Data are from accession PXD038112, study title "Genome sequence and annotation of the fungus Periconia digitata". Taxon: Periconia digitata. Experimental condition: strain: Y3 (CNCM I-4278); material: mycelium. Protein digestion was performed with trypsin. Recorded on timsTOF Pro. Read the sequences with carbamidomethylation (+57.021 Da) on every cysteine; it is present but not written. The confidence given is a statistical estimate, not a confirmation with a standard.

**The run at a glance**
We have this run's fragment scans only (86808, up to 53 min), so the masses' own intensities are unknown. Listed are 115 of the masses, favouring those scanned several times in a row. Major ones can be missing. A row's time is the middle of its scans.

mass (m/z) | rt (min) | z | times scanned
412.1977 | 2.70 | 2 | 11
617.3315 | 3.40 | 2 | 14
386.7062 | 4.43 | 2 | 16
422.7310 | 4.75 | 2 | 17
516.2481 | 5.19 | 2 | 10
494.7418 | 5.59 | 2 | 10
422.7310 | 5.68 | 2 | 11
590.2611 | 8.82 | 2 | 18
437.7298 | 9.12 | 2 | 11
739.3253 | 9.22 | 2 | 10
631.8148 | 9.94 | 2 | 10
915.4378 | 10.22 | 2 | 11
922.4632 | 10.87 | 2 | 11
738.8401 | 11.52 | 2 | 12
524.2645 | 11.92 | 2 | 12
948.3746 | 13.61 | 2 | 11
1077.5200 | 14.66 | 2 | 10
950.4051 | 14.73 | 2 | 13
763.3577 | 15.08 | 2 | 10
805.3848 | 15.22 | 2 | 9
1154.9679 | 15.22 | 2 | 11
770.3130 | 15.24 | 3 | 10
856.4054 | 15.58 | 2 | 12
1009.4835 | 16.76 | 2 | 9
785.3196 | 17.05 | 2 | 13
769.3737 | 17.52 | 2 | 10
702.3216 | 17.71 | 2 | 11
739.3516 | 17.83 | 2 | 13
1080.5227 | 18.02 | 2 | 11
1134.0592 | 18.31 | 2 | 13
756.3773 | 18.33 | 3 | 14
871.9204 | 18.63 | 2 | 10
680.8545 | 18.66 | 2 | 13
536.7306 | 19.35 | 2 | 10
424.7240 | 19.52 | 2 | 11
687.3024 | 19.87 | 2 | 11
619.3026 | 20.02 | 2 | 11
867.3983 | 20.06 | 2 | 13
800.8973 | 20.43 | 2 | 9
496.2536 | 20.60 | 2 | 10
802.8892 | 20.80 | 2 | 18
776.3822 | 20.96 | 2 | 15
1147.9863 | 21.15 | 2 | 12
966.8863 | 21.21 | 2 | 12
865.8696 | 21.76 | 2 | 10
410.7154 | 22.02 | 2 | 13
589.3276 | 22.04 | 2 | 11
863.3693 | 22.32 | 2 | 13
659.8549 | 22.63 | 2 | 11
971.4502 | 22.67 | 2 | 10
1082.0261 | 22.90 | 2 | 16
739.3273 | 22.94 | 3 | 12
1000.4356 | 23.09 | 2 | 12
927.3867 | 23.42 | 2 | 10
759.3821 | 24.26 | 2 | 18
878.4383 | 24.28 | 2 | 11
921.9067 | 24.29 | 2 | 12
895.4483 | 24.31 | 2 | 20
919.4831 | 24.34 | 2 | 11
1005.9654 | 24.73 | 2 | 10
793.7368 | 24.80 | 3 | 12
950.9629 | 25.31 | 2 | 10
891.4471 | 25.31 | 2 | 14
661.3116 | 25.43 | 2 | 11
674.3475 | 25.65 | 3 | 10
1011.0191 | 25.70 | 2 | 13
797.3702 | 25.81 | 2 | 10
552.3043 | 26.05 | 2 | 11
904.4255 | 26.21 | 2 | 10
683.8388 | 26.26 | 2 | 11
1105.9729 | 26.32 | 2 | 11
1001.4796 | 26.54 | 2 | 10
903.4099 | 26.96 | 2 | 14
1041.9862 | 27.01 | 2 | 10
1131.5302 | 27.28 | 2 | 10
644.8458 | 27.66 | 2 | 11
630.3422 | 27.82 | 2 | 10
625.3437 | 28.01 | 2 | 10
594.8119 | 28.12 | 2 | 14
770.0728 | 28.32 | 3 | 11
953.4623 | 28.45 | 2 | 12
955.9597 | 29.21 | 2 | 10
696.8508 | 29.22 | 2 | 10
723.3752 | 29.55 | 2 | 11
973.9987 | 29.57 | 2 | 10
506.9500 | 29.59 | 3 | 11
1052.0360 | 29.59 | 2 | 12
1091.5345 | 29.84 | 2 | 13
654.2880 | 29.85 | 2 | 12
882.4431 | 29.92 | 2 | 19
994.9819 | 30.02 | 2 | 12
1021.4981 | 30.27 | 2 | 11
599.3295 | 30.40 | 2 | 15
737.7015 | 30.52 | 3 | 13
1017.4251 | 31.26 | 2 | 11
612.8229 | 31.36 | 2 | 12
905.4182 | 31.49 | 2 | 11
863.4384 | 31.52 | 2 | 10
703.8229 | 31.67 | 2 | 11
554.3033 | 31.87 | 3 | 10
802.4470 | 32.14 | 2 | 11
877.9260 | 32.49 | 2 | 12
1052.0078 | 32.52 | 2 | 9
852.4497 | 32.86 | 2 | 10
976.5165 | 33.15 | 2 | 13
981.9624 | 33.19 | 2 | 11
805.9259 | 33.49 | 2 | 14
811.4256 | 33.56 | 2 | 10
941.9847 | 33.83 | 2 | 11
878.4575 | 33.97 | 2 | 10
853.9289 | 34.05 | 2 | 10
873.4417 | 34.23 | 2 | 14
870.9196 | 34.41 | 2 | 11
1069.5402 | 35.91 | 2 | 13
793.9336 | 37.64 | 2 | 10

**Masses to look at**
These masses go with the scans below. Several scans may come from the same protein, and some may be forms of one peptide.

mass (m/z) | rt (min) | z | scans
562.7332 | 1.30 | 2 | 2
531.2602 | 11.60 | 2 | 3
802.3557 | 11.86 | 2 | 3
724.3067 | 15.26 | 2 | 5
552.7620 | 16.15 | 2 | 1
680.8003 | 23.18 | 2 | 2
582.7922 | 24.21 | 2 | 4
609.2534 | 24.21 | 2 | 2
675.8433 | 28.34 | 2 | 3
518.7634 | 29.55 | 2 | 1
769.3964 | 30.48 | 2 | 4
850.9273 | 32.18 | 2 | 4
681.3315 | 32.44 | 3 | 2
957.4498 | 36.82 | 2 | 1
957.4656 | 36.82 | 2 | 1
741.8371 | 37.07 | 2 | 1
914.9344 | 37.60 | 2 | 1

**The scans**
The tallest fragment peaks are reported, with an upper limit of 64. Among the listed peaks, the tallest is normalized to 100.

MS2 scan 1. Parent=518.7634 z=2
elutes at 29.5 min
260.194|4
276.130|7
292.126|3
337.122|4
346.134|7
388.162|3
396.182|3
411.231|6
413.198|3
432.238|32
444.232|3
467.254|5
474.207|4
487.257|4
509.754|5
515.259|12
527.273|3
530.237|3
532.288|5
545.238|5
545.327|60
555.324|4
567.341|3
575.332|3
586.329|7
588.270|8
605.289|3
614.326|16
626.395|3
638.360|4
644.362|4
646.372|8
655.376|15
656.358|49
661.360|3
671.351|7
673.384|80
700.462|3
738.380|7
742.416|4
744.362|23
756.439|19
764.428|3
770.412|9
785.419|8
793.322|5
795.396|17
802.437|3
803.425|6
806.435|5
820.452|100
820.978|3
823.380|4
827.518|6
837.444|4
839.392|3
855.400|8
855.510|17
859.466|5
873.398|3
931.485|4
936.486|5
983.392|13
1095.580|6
Proposed peptide: DTFQIGDLK, firm, 99%
From: Peptidase A1 domain-containing protein (PDIGIT_LOCUS8039, A0A9W4UGL7)
Marked peaks:
- y(7), 820.452
- y(6), 673.384
- y(5), 545.327
- y(6)-NH3, 656.358
- y(4), 432.238
- y(6)-H2O, 655.376
- b(3)-H2O, 346.134
- internal FQ, 276.130
- y(7)-NH3, 803.425
- y(2), 260.194
- b(5), 605.289
- y(7)-H2O, 802.437
- b(8)-NH3, 873.398

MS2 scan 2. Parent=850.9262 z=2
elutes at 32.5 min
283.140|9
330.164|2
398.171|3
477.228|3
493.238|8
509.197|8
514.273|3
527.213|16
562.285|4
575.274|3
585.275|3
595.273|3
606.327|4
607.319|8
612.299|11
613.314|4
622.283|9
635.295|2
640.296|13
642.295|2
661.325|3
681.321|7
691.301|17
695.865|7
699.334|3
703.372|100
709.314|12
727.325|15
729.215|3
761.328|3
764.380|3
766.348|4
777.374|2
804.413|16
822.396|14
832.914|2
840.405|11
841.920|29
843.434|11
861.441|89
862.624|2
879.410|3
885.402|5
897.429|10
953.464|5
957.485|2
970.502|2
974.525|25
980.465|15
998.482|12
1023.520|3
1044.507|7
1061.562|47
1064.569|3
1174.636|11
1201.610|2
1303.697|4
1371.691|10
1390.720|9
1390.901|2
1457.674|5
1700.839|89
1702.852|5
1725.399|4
Proposed peptide: YFSEISLGTPPQSFK, firm, 99%
From: Peptidase A1 domain-containing protein (PDIGIT_LOCUS8039, A0A9W4UGL7)
Marked peaks:
- y(6), 703.372
- y(8), 861.441
- precursor, 1700.839
- y(10), 1061.562
- precursor-H2O++, 841.920
- y(9), 974.525
- y(7), 804.413
- b(4), 527.213
- b(9)-H2O, 980.465
- b(6), 727.325
- b(7)-H2O, 822.396
- b(5), 640.296
- b(9), 998.482
- b(6)-H2O, 709.314
- y(8)-H2O, 843.434
- b(7), 840.405
- a(5), 612.299
- y(11), 1174.636
- b(8), 897.429
- y(13), 1390.720
- a(2), 283.140
- b(5)-H2O, 622.283
- b(4)-H2O, 509.197
- y(13)++, 695.865
- y(12), 1303.697
- y(5), 606.327
- b(8)-H2O, 879.410
- a(6), 699.334
- b(3), 398.171
- y(9)-NH3, 957.485
- internal SEI, 330.164

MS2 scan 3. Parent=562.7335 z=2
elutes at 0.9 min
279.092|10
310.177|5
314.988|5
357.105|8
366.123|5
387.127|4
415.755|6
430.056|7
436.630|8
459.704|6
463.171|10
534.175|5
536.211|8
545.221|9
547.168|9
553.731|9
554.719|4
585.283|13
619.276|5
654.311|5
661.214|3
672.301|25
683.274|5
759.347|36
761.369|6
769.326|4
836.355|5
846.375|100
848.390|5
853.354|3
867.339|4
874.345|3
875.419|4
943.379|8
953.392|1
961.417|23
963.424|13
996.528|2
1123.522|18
Proposed peptide: YDSSSSSTYK, firm, 99%
From: Peptidase A1 domain-containing protein (PDIGIT_LOCUS8039, A0A9W4UGL7)
Marked peaks:
- y(8), 846.375
- y(7), 759.347
- y(6), 672.301
- y(9), 961.417
- y(5), 585.283
- b(2), 279.092
- precursor-H2O++, 553.731
- y(9)-H2O, 943.379
- y(2), 310.177
- y(6)-H2O, 654.311
- b(3), 366.123

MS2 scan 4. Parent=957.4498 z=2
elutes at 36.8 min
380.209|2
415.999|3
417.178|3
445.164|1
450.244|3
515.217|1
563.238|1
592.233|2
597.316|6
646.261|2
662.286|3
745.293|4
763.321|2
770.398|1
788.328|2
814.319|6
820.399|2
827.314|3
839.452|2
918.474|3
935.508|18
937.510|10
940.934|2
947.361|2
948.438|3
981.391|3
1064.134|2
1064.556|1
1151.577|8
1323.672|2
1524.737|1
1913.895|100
Proposed peptide: QDFAEATSEPGLAFAFGR, good, 90%
From: Peptidase A1 domain-containing protein (PDIGIT_LOCUS8039, A0A9W4UGL7)
Marked peaks:
- precursor, 1913.895
- y(9), 935.508
- y(11), 1151.577
- y(5), 597.316
- precursor-H2O++, 948.438
- y(4), 450.244
- b(6), 662.286
- y(9)-NH3, 918.474
- b(7), 763.321
- y(13), 1323.672
- y(10), 1064.556
- b(4)-NH3, 445.164

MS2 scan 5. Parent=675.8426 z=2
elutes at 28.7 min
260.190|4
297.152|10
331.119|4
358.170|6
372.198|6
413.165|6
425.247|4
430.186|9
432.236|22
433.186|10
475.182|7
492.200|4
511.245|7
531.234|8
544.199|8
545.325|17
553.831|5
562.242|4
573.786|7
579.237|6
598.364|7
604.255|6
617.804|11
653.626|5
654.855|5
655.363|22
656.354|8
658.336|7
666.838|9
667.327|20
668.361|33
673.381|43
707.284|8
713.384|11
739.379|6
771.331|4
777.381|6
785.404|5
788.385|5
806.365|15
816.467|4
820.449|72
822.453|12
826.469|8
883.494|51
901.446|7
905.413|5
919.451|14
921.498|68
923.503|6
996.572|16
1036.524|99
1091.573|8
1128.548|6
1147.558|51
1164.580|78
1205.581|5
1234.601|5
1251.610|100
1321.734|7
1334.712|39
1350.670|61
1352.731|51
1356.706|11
Compared with scan 1, the neutral mass is about 314.16 Da heavier. Recurring here: that scan's y(4), y(5), y(6) and y(7). Moved by the same mass: scan 1's b(5) to 919.451 (b(8) here).
Proposed peptide: VSQDTFQIGDLK, firm, 99%
From: Peptidase A1 domain-containing protein (PDIGIT_LOCUS8039, A0A9W4UGL7)
Marked peaks:
- y(11), 1251.610
- y(9), 1036.524
- y(10), 1164.580
- y(7), 820.449
- y(8), 921.498
- precursor, 1350.670
- y(10)-NH3, 1147.558
- y(6), 673.381
- y(4), 432.236
- precursor-NH3++, 667.327
- y(5), 545.325
- b(7), 806.365
- b(8), 919.451
- b(3)-H2O, 297.152
- precursor-H2O++, 666.838
- b(4), 430.186
- y(6)-NH3, 656.354
- b(5), 531.234
- y(10)-H2O++, 573.786
- b(4)-NH3, 413.165

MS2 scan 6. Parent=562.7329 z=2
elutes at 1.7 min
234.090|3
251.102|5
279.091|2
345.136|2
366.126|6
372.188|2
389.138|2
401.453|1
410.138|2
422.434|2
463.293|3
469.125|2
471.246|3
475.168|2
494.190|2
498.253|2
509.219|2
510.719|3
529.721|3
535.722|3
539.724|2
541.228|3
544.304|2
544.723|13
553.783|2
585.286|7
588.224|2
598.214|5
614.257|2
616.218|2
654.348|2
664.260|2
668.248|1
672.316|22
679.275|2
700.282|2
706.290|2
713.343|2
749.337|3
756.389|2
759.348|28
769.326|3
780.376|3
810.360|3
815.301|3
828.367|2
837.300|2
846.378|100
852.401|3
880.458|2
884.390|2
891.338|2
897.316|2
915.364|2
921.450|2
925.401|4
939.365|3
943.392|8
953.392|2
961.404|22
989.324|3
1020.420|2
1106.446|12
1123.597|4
Same precursor as scan 3. Recurring here: scan 3's b(3), y(5), y(6), y(7), y(8) and y(9).
Proposed peptide: YDSSSSSTYK, firm, 99%
From: Peptidase A1 domain-containing protein (PDIGIT_LOCUS8039, A0A9W4UGL7)
Marked peaks:
- y(8), 846.378
- y(7), 759.348
- y(6), 672.316
- y(9), 961.404
- y(9)-H2O, 943.392
- y(5), 585.286
- b(3), 366.126
- a(2), 251.102
- b(8), 815.301
- y(8)-H2O, 828.367
- y(4), 498.253

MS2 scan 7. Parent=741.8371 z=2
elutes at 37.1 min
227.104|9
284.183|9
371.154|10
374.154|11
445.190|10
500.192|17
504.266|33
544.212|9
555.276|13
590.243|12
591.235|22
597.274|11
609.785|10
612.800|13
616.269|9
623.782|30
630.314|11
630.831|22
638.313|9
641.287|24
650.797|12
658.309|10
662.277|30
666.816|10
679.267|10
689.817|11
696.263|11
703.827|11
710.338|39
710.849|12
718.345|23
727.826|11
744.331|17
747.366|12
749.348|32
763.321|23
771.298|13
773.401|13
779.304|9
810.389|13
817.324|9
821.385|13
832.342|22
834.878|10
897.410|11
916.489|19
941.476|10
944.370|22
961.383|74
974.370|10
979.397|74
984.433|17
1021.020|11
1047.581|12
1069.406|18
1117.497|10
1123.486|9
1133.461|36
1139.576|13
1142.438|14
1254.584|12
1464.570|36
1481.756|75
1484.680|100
Proposed peptide: QDFAEATSEPGLAF, fair, 80%
From: Peptidase A1 domain-containing protein (PDIGIT_LOCUS8039, A0A9W4UGL7), if the peptide is right
Marked peaks:
- b(9)-H2O, 961.383
- b(9), 979.397
- b(11), 1133.461
- b(6), 662.277
- b(7), 763.321
- b(8)-H2O, 832.342
- b(5), 591.235
- y(8), 821.385
- internal SEPG, 371.154

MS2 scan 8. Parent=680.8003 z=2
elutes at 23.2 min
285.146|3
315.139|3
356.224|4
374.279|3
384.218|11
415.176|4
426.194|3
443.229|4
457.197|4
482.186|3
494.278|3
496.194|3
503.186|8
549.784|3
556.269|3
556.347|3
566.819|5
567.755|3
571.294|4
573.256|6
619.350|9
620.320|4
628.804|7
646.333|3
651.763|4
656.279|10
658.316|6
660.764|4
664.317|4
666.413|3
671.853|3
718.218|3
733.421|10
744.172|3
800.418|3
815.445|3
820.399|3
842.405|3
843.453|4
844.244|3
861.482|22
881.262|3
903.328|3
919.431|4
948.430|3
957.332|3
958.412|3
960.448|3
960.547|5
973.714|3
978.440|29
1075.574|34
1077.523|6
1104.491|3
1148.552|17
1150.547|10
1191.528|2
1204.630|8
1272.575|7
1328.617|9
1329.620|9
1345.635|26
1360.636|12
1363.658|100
Proposed peptide: unassigned

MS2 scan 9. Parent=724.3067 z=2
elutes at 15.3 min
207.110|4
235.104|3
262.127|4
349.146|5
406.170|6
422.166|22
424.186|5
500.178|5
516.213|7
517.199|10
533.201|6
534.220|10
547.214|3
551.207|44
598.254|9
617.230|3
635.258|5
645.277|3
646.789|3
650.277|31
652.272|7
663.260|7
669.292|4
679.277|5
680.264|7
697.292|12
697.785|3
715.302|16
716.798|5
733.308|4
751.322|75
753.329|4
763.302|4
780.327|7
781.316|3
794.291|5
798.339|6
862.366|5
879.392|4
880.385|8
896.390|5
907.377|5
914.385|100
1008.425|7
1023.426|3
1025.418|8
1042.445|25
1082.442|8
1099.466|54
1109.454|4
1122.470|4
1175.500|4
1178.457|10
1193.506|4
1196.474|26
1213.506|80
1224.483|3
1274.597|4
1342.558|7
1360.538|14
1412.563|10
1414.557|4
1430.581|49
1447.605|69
Proposed peptide: SFNGQYTVECDK, firm, 99%
From: Peptidase A1 domain-containing protein (PDIGIT_LOCUS8039, A0A9W4UGL7)
Marked peaks:
- y(7), 914.385
- y(10), 1213.506
- y(6), 751.322
- precursor, 1447.605
- y(9), 1099.466
- y(4), 551.207
- y(5), 650.277
- y(10)-NH3, 1196.474
- y(8), 1042.445
- y(3), 422.166
- precursor-H2O++, 715.302
- b(6), 697.292
- b(5)-NH3, 517.199
- b(5), 534.220
- y(10)-H2O++, 598.254
- y(9)-NH3, 1082.442
- b(8)-NH3, 880.385
- y(8)-NH3, 1025.418
- b(6)-NH3, 680.264
- b(7)-H2O, 780.327
- b(9)-H2O, 1008.425
- b(5)-H2O, 516.213
- y(11)-H2O, 1342.558
- b(4), 406.170
- y(4)-H2O, 533.201
- b(7), 798.339
- y(7)-H2O, 896.390
- b(3), 349.146
- b(6)-H2O, 679.277
- a(2), 207.110
- a(6), 669.292
- y(6)-H2O, 733.308
- b(8)-H2O, 879.392
- b(7)-NH3, 781.316
- b(2), 235.104
Likely also present: GVVANTLDENECK [z=2] - y(6) 794.291, y(7) 907.377, y(9) 1122.470, y(10) 1193.506

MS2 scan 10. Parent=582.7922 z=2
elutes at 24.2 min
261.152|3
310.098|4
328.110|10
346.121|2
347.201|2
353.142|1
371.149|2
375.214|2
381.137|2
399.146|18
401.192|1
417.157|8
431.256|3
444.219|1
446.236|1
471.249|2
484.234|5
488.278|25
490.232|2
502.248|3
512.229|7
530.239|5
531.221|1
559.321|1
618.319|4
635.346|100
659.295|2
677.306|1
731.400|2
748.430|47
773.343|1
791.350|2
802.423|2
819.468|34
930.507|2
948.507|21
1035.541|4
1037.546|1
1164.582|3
Proposed peptide: ESEAIFGGINK, firm, 99%
From: Peptidase A1 domain-containing protein (PDIGIT_LOCUS8039, A0A9W4UGL7)
Marked peaks:
- y(6), 635.346
- y(7), 748.430
- y(8), 819.468
- y(5), 488.278
- y(9), 948.507
- b(4)-H2O, 399.146
- b(3)-H2O, 328.110
- b(4), 417.157
- b(5)-H2O, 512.229
- b(5), 530.239
- y(6)-NH3, 618.319
- y(10), 1035.541
- precursor, 1164.582
- y(4), 431.256
- y(2), 261.152
- a(5), 502.248
- y(9)-H2O, 930.507
- b(3), 346.121
- b(8), 791.350
- y(5)-NH3, 471.249
- y(7)-NH3, 731.400
- b(6)-H2O, 659.295
- b(8)-H2O, 773.343
- b(6), 677.306

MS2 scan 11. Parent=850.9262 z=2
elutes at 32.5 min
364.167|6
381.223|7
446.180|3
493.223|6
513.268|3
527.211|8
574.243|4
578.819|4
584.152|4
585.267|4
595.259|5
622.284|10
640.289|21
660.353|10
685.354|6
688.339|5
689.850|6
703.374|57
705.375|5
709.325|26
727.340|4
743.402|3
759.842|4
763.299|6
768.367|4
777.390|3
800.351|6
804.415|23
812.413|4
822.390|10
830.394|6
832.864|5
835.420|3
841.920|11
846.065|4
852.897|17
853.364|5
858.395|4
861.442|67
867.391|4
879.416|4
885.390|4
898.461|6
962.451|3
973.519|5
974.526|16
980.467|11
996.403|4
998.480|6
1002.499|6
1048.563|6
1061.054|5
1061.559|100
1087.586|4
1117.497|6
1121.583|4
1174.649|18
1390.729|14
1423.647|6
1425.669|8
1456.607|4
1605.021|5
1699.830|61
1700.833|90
The same precursor as scan 2 and at about the same time. The peaks in common include that scan's b(9), y(6), y(7), y(8), y(9), y(10), y(11) and y(13).
Proposed peptide: YFSEISLGTPPQSFK, firm, 99%
From: Peptidase A1 domain-containing protein (PDIGIT_LOCUS8039, A0A9W4UGL7)
Marked peaks:
- y(10), 1061.559
- y(8), 861.442
- y(6), 703.374
- y(7), 804.415
- b(5), 640.289
- y(11), 1174.649
- y(9), 974.526
- y(13), 1390.729
- precursor-H2O++, 841.920
- b(9)-H2O, 980.467
- b(5)-H2O, 622.284
- b(7)-H2O, 822.390
- b(4), 527.211
- b(9), 998.480
- y(11)-H2O++, 578.819
- b(8)-H2O, 879.416

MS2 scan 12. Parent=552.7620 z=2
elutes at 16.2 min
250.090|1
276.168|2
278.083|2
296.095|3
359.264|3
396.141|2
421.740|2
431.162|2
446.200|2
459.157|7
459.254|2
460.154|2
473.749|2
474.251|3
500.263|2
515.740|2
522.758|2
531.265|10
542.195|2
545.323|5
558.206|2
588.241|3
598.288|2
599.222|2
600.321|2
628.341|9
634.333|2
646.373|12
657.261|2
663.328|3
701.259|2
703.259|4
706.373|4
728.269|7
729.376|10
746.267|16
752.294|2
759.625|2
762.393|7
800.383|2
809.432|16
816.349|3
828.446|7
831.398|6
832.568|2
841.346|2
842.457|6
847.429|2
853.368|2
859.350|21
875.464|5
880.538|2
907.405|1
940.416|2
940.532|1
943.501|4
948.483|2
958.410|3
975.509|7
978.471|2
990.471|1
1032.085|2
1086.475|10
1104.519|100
Proposed peptide: [Carbamyl]-DHYTGELVK, good, 85%
From: Peptidase A1 domain-containing protein (PDIGIT_LOCUS8039, A0A9W4UGL7)
Marked peaks:
- precursor, 1104.519
- b(7), 859.350
- y(7), 809.432
- b(6), 746.267
- y(6), 646.373
- b(3), 459.157
- y(5), 545.323
- b(8), 958.410
- y(3), 359.264
- b(2), 296.095
- b(4)-H2O, 542.195
- b(2)-H2O, 278.083
- b(8)-H2O, 940.416
- b(7)-H2O, 841.346
- a(3), 431.162
- y(8)++, 473.749
- b(5)-H2O, 599.222

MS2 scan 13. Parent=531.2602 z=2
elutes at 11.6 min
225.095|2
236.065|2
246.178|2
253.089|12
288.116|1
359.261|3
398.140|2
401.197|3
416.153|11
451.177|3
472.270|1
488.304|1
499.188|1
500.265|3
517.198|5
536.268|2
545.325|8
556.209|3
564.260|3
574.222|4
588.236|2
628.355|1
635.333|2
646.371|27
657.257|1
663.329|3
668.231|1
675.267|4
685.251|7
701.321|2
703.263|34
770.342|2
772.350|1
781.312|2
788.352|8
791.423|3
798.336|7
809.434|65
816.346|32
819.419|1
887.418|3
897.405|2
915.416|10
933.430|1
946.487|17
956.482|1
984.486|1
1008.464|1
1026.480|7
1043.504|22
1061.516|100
Relative to scan 12, the neutral mass is about 43.00 Da lighter. Recurring here: that scan's y(3), y(5), y(6) and y(7). Moved by the same mass: scan 12's b(2) to 253.089, b(3) to 416.153, b(6) to 703.263, b(7) to 816.346, b(8) to 915.416.
Proposed peptide: DHYTGELVK, firm, 99%
From: Peptidase A1 domain-containing protein (PDIGIT_LOCUS8039, A0A9W4UGL7)
Marked peaks:
- precursor, 1061.516
- y(7), 809.434
- b(6), 703.263
- b(7), 816.346
- y(6), 646.371
- y(8), 946.487
- b(2), 253.089
- b(3), 416.153
- b(8), 915.416
- y(5), 545.325
- a(7), 788.352
- b(7)-H2O, 798.336
- b(6)-H2O, 685.251
- b(4), 517.198
- b(5), 574.222
- a(6), 675.267
- y(7)-H2O, 791.423
- a(8), 887.418
- internal TGEL, 401.197
- y(3), 359.261
- b(5)-H2O, 556.209
- internal YTGE, 451.177
- b(8)-H2O, 897.405
- a(2), 225.095
- y(2), 246.178
- b(3)-H2O, 398.140
- b(4)-H2O, 499.188
- y(4), 488.304
- internal TGE, 288.116
- y(6)-H2O, 628.355

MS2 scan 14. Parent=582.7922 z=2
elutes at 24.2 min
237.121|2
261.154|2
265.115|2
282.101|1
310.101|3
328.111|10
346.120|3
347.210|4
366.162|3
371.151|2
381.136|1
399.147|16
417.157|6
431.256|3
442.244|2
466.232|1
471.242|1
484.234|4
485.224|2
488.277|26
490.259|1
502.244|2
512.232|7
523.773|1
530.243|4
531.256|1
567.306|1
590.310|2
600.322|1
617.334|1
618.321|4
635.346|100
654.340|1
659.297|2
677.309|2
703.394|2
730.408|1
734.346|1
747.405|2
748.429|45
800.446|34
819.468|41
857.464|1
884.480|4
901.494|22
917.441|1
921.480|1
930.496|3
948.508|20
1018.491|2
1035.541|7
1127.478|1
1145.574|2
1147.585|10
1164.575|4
Same precursor as scan 10 and at about the same time. Recurring here: scan 10's y(2), y(4), y(5), y(6), y(7), y(8), y(9) and y(10).
Proposed peptide: ESEAIFGGINK, firm, 99%
From: Peptidase A1 domain-containing protein (PDIGIT_LOCUS8039, A0A9W4UGL7)
Marked peaks:
- y(6), 635.346
- y(7), 748.429
- y(8), 819.468
- y(5), 488.277
- y(9), 948.508
- b(4)-H2O, 399.147
- b(3)-H2O, 328.111
- y(10), 1035.541
- b(5)-H2O, 512.232
- b(4), 417.157
- precursor, 1164.575
- b(5), 530.243
- y(6)-NH3, 618.321
- y(4), 431.256
- b(3), 346.120
- y(9)-H2O, 930.496
- y(2), 261.154
- b(6)-H2O, 659.297
- a(5), 502.244
- b(6), 677.309
- b(10), 1018.491
Likely also present: TYTPLQDLSK [z=2] - b(2) 265.115, b(3) 366.162, y(5) 590.310, y(6) 703.394, y(7) 800.446, y(8) 901.494

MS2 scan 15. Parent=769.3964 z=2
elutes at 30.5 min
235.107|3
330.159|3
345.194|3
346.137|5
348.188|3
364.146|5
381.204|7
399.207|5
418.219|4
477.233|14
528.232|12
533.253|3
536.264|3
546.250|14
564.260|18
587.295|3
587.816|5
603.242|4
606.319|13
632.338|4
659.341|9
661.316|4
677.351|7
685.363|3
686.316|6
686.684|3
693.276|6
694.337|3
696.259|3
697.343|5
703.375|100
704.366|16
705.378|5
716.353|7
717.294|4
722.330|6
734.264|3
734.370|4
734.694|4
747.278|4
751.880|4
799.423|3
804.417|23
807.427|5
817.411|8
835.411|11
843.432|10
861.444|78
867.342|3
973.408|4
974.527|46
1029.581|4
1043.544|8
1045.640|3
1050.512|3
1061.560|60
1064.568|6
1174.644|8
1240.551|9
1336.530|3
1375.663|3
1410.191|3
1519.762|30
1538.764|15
Against scan 2, the neutral mass is about 163.06 Da lighter. Shared peaks include scan 2's y(5), y(6), y(7), y(8), y(9), y(10) and y(11). Shifted by that mass: scan 2's b(3) to 235.107 (b(2) here), b(4) to 364.146 (b(3) here), b(5) to 477.233 (b(4) here), b(6) to 564.260 (b(5) here), b(7) to 677.351 (b(6) here).
Proposed peptide: FSEISLGTPPQSFK, firm, 99%
From: Peptidase A1 domain-containing protein (PDIGIT_LOCUS8039, A0A9W4UGL7)
Marked peaks:
- y(6), 703.375
- y(8), 861.444
- y(10), 1061.560
- y(9), 974.527
- y(7), 804.417
- b(5), 564.260
- b(4), 477.233
- b(5)-H2O, 546.250
- y(5), 606.319
- b(8), 835.411
- y(8)-H2O, 843.432
- b(6)-H2O, 659.341
- y(11), 1174.644
- y(10)-H2O, 1043.544
- b(8)-H2O, 817.411
- b(6), 677.351
- b(7)-H2O, 716.353
- b(3), 364.146
- b(3)-H2O, 346.137
- a(8), 807.427
- b(7), 734.370
- y(6)-H2O, 685.363
- b(2), 235.107

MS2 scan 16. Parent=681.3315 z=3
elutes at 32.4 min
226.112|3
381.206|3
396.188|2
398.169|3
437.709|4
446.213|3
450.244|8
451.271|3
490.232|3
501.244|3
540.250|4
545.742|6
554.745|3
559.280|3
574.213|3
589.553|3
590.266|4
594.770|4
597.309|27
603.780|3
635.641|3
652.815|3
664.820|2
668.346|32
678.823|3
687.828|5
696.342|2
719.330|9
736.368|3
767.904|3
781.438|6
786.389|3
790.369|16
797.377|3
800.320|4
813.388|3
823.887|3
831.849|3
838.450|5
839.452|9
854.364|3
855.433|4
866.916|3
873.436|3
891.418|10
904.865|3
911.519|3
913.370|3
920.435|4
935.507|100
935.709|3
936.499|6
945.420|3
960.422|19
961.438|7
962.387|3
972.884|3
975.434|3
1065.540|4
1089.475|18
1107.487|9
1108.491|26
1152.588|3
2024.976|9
Relative to scan 4, this peptide measures about 128.09 Da heavier. The peaks in common include scan 4's y(4), y(5) and y(9). Shifted by that mass: that scan's b(6) to 790.369 (b(7) here), b(7) to 891.418 (b(8) here).
Proposed peptide: KQDFAEATSEPGLAFAFGR, firm, 99%
From: Peptidase A1 domain-containing protein (PDIGIT_LOCUS8039, A0A9W4UGL7)
Marked peaks:
- y(9), 935.507
- y(6), 668.346
- y(5), 597.309
- b(10)-H2O, 1089.475
- b(7), 790.369
- b(8), 891.418
- b(6), 719.330
- b(10), 1107.487
- y(4), 450.244
- b(9)-NH3, 961.438
- y(7), 781.438
- b(10)-NH3++, 545.742
- b(13)++, 687.828
- y(8), 838.450
- b(8)++, 446.213
- b(16)-NH3++, 823.887
- b(4)-H2O, 501.244
- b(13)-H2O++, 678.823

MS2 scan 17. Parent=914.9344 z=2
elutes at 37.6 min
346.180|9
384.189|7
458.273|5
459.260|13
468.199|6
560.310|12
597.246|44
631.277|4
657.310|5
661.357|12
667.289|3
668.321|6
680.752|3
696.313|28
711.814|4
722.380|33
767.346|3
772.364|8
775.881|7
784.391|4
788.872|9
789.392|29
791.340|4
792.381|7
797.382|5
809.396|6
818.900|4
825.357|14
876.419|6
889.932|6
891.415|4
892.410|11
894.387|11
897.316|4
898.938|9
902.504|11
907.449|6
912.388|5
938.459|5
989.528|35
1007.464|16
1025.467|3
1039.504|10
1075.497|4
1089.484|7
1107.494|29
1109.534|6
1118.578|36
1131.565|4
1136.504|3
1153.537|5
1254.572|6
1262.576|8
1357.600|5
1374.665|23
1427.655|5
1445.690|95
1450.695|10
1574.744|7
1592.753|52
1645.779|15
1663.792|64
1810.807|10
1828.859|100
Against scan 16, the neutral mass is about 213.12 Da lighter. The peaks in common include that scan's b(8) and b(10). Moved by the same mass: scan 16's y(5) to 384.189 (y(3) here), y(9) to 722.380 (y(7) here).
Proposed peptide: KQDFAEATSEPGLAFAF, firm, 99%
From: Peptidase A1 domain-containing protein (PDIGIT_LOCUS8039, A0A9W4UGL7)
Marked peaks:
- precursor, 1828.859
- b(14), 1445.690
- b(16), 1663.792
- b(15), 1592.753
- y(7), 722.380
- b(10), 1107.494
- b(13), 1374.665
- b(16)-H2O, 1645.779
- y(10), 1039.504
- b(7)-H2O, 772.364
- b(10)-H2O, 1089.484
- y(3), 384.189
- b(15)-H2O, 1574.744
- y(9), 938.459
- b(13)-NH3, 1357.600
- b(14)-H2O, 1427.655
- b(8), 891.415
- b(12)++, 631.277

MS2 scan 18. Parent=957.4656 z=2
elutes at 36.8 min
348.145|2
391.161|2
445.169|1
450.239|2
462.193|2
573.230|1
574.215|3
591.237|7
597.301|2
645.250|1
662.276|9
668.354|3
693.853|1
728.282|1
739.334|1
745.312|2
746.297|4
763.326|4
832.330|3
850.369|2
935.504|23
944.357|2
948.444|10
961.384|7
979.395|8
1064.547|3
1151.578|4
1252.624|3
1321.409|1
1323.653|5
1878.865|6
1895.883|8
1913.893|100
Same precursor as scan 4 and at about the same time. Recurring here: scan 4's b(6), b(7), y(4), y(9), y(10), y(11) and y(13).
Proposed peptide: QDFAEATSEPGLAFAFGR, good, 90%
From: Peptidase A1 domain-containing protein (PDIGIT_LOCUS8039, A0A9W4UGL7)
Marked peaks:
- precursor, 1913.893
- y(9), 935.504
- precursor-H2O++, 948.444
- b(6), 662.276
- b(9), 979.395
- b(9)-H2O, 961.384
- b(5), 591.237
- y(13), 1323.653
- b(7), 763.326
- y(11), 1151.578
- b(7)-NH3, 746.297
- b(8)-H2O, 832.330
- y(12), 1252.624
- y(10), 1064.547
- b(5)-NH3, 574.215
- y(6), 668.354
- y(5), 597.301
- b(8), 850.369
- b(3), 391.161
- b(7)-H2O, 745.312
- b(4), 462.193
- y(4), 450.239
- b(4)-NH3, 445.169
- b(6)-NH3, 645.250
- b(5)-H2O, 573.230

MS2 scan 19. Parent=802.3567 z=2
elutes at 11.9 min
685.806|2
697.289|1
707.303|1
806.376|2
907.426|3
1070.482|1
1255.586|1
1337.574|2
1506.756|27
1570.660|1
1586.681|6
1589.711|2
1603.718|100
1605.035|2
Relative to scan 9, this peptide measures about 156.10 Da heavier. Shared peaks include that scan's b(6). Moved by the same mass: scan 9's y(4) to 707.303 (y(5) here), y(5) to 806.376 (y(6) here), y(6) to 907.426 (y(7) here), y(7) to 1070.482 (y(8) here), y(9) to 1255.586 (y(10) here).
Proposed peptide: SFNGQYTVECDKR, good, 90%
From: Peptidase A1 domain-containing protein (PDIGIT_LOCUS8039, A0A9W4UGL7)
Marked peaks:
- y(7), 907.426
- y(6), 806.376
- y(10), 1255.586
- y(8), 1070.482
- y(5), 707.303
- b(6), 697.289

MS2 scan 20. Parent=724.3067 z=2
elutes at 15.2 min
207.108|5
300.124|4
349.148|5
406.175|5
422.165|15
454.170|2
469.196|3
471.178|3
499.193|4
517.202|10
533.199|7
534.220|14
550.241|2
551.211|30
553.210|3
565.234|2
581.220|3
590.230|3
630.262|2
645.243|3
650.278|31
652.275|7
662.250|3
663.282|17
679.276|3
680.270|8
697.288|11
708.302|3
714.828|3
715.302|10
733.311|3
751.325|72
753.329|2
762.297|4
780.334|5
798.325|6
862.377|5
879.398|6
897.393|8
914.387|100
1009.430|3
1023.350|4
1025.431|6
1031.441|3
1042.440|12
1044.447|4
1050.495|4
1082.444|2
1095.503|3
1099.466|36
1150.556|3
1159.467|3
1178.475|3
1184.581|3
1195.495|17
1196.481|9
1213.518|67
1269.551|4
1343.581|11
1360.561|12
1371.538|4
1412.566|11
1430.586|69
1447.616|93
The same precursor as scan 9 and at about the same time. The peaks in common include that scan's y(3), y(4), y(5), y(6), y(7), y(8), y(9) and y(10).
Proposed peptide: SFNGQYTVECDK, firm, 99%
From: Peptidase A1 domain-containing protein (PDIGIT_LOCUS8039, A0A9W4UGL7)
Marked peaks:
- y(7), 914.387
- precursor, 1447.616
- y(6), 751.325
- y(10), 1213.518
- y(9), 1099.466
- y(5), 650.278
- y(4), 551.211
- y(10)-H2O, 1195.495
- y(3), 422.165
- b(5), 534.220
- y(11), 1360.561
- y(8), 1042.440
- b(6), 697.288
- b(5)-NH3, 517.202
- precursor-H2O++, 715.302
- y(10)-NH3, 1196.481
- b(8), 897.393
- b(6)-NH3, 680.270
- y(4)-H2O, 533.199
- b(8)-H2O, 879.398
- y(8)-NH3, 1025.431
- b(7), 798.325
- b(4), 406.175
- b(7)-H2O, 780.334
- a(2), 207.108
- b(3), 349.148
- b(6)-H2O, 679.276
- y(6)-H2O, 733.311
- b(9)-NH3, 1009.430
- y(9)++, 550.241
- y(9)-NH3, 1082.444

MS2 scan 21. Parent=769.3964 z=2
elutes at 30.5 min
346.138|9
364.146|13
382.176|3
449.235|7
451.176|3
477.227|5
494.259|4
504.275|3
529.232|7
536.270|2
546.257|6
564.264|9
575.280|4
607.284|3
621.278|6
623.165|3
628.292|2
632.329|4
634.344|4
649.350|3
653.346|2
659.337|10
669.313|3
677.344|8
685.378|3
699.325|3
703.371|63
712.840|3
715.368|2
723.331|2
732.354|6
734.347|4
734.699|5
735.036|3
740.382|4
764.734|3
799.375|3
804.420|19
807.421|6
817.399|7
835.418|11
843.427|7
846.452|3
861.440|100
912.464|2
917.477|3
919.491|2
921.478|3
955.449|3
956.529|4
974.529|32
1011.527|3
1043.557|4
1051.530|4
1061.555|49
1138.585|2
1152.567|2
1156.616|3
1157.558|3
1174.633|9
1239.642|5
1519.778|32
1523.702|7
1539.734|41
Same precursor as scan 15 and at about the same time. Shared peaks include that scan's b(6), b(8), y(6), y(7), y(8), y(9), y(10) and y(11).
Proposed peptide: FSEISLGTPPQSFK, good, 90%
From: Peptidase A1 domain-containing protein (PDIGIT_LOCUS8039, A0A9W4UGL7)
Marked peaks:
- y(8), 861.440
- y(6), 703.371
- y(10), 1061.555
- y(9), 974.529
- y(7), 804.420
- b(3), 364.146
- b(8), 835.418
- b(6)-H2O, 659.337
- b(5), 564.264
- b(3)-H2O, 346.138
- y(11), 1174.633
- b(6), 677.344
- b(8)-H2O, 817.399
- y(8)-H2O, 843.427
- a(4), 449.235
- b(5)-H2O, 546.257
- a(8), 807.421
- b(4), 477.227
- y(10)-H2O, 1043.557
- y(9)-H2O, 956.529
- a(6), 649.350
- b(11), 1157.558
- y(11)-H2O, 1156.616
- b(10)-H2O, 1011.527
- a(5), 536.270

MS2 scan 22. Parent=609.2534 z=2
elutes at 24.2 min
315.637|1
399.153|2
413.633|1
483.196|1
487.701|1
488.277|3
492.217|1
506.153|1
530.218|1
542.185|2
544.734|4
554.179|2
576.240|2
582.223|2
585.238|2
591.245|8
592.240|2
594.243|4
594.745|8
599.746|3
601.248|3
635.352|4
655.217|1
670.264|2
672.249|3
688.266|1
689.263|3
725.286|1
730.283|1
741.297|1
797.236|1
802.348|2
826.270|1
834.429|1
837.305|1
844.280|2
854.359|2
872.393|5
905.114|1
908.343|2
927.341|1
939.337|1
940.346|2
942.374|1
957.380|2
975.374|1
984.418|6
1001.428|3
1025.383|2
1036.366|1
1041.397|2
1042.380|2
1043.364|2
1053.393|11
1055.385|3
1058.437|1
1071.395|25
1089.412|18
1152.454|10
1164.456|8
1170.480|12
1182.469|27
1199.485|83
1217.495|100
Proposed peptide: ESEAIFGGINK and an iron(III) ion in place of three protons (+52.911 Da), position not fixed by the fragments, tentative, 40%
From: Peptidase A1 domain-containing protein (PDIGIT_LOCUS8039, A0A9W4UGL7), if the peptide is right
Marked peaks:
- precursor, 1217.495
- b(10), 1071.395
- b(10)-H2O, 1053.393
- y(6), 635.352
- y(10)++, 544.734
- y(9), 1001.428
- b(9)-H2O, 939.337
- y(9)-H2O++, 492.217

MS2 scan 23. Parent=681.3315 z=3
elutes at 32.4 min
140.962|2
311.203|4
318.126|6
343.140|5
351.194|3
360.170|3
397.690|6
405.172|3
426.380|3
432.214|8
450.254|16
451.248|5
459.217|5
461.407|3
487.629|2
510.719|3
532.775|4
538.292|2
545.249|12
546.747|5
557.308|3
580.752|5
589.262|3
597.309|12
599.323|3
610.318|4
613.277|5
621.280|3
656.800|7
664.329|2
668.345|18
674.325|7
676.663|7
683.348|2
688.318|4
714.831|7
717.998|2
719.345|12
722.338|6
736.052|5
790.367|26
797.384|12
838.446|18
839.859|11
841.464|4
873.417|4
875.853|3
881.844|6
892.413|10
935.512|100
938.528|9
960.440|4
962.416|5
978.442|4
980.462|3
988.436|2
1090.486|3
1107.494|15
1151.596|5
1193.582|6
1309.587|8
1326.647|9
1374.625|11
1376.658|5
Same precursor as scan 16 and at about the same time. Shared peaks include scan 16's b(6), b(7), b(10), y(4), y(5), y(6), y(8) and y(9).
Proposed peptide: KQDFAEATSEPGLAFAFGR, firm, 99%
From: Peptidase A1 domain-containing protein (PDIGIT_LOCUS8039, A0A9W4UGL7)
Marked peaks:
- y(9), 935.512
- b(7), 790.367
- y(6), 668.345
- y(8), 838.446
- y(4), 450.254
- b(10), 1107.494
- b(6), 719.345
- y(5), 597.309
- b(10)-H2O++, 545.249
- b(13), 1374.625
- b(14)-NH3++, 714.831
- internal TSE, 318.126
- y(11), 1151.596
- b(9)-H2O, 960.440
- b(9), 978.442
- b(8)-H2O, 873.417
- y(10)++, 532.775
- b(10)-NH3, 1090.486
- internal PGLAFA, 557.308
- b(6)++, 360.170

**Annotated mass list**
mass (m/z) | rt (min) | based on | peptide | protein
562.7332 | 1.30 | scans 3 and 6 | YDSSSSSTYK | Peptidase A1 domain-containing protein (A0A9W4UGL7)
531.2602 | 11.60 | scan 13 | DHYTGELVK | Peptidase A1 domain-containing protein (A0A9W4UGL7)
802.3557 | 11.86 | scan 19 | SFNGQYTVECDKR | Peptidase A1 domain-containing protein (A0A9W4UGL7)
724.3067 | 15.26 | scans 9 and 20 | SFNGQYTVECDK | Peptidase A1 domain-containing protein (A0A9W4UGL7)
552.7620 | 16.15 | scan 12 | [Carbamyl]-DHYTGELVK | Peptidase A1 domain-containing protein (A0A9W4UGL7)
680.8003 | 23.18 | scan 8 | unlabelled | -
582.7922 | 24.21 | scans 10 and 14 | ESEAIFGGINK | Peptidase A1 domain-containing protein (A0A9W4UGL7)
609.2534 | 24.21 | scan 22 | ESEAIFGGINK with an iron(III) ion in place of three protons (+52.911 Da) (unlocalised) (only a guess) | Peptidase A1 domain-containing protein (A0A9W4UGL7), if the peptide is right
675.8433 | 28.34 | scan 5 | VSQDTFQIGDLK | Peptidase A1 domain-containing protein (A0A9W4UGL7)
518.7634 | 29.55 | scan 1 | DTFQIGDLK | Peptidase A1 domain-containing protein (A0A9W4UGL7)
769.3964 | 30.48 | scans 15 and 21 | FSEISLGTPPQSFK | Peptidase A1 domain-containing protein (A0A9W4UGL7)
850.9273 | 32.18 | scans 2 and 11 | YFSEISLGTPPQSFK | Peptidase A1 domain-containing protein (A0A9W4UGL7)
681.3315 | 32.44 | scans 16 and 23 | KQDFAEATSEPGLAFAFGR | Peptidase A1 domain-containing protein (A0A9W4UGL7)
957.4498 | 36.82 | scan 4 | QDFAEATSEPGLAFAFGR | Peptidase A1 domain-containing protein (A0A9W4UGL7)
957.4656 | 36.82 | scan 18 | QDFAEATSEPGLAFAFGR | Peptidase A1 domain-containing protein (A0A9W4UGL7)
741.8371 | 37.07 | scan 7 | QDFAEATSEPGLAF (uncertain) | Peptidase A1 domain-containing protein (A0A9W4UGL7), if the peptide is right
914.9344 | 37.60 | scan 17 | KQDFAEATSEPGLAFAF | Peptidase A1 domain-containing protein (A0A9W4UGL7)

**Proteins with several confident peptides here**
- Scans 1, 2, 3, 4, 5, 6, 9, 10, 11, 12, 13, 14, 15, 16, 17, 18, 19, 20, 21 and 23: 12 peptides of Peptidase A1 domain-containing protein (PDIGIT_LOCUS8039, A0A9W4UGL7). These scans cover residues 35-49, 77-86, 105-116, 119-137, 184-203 and 261-273 of its 347 residues. Scans 7 and 22 may belong here too.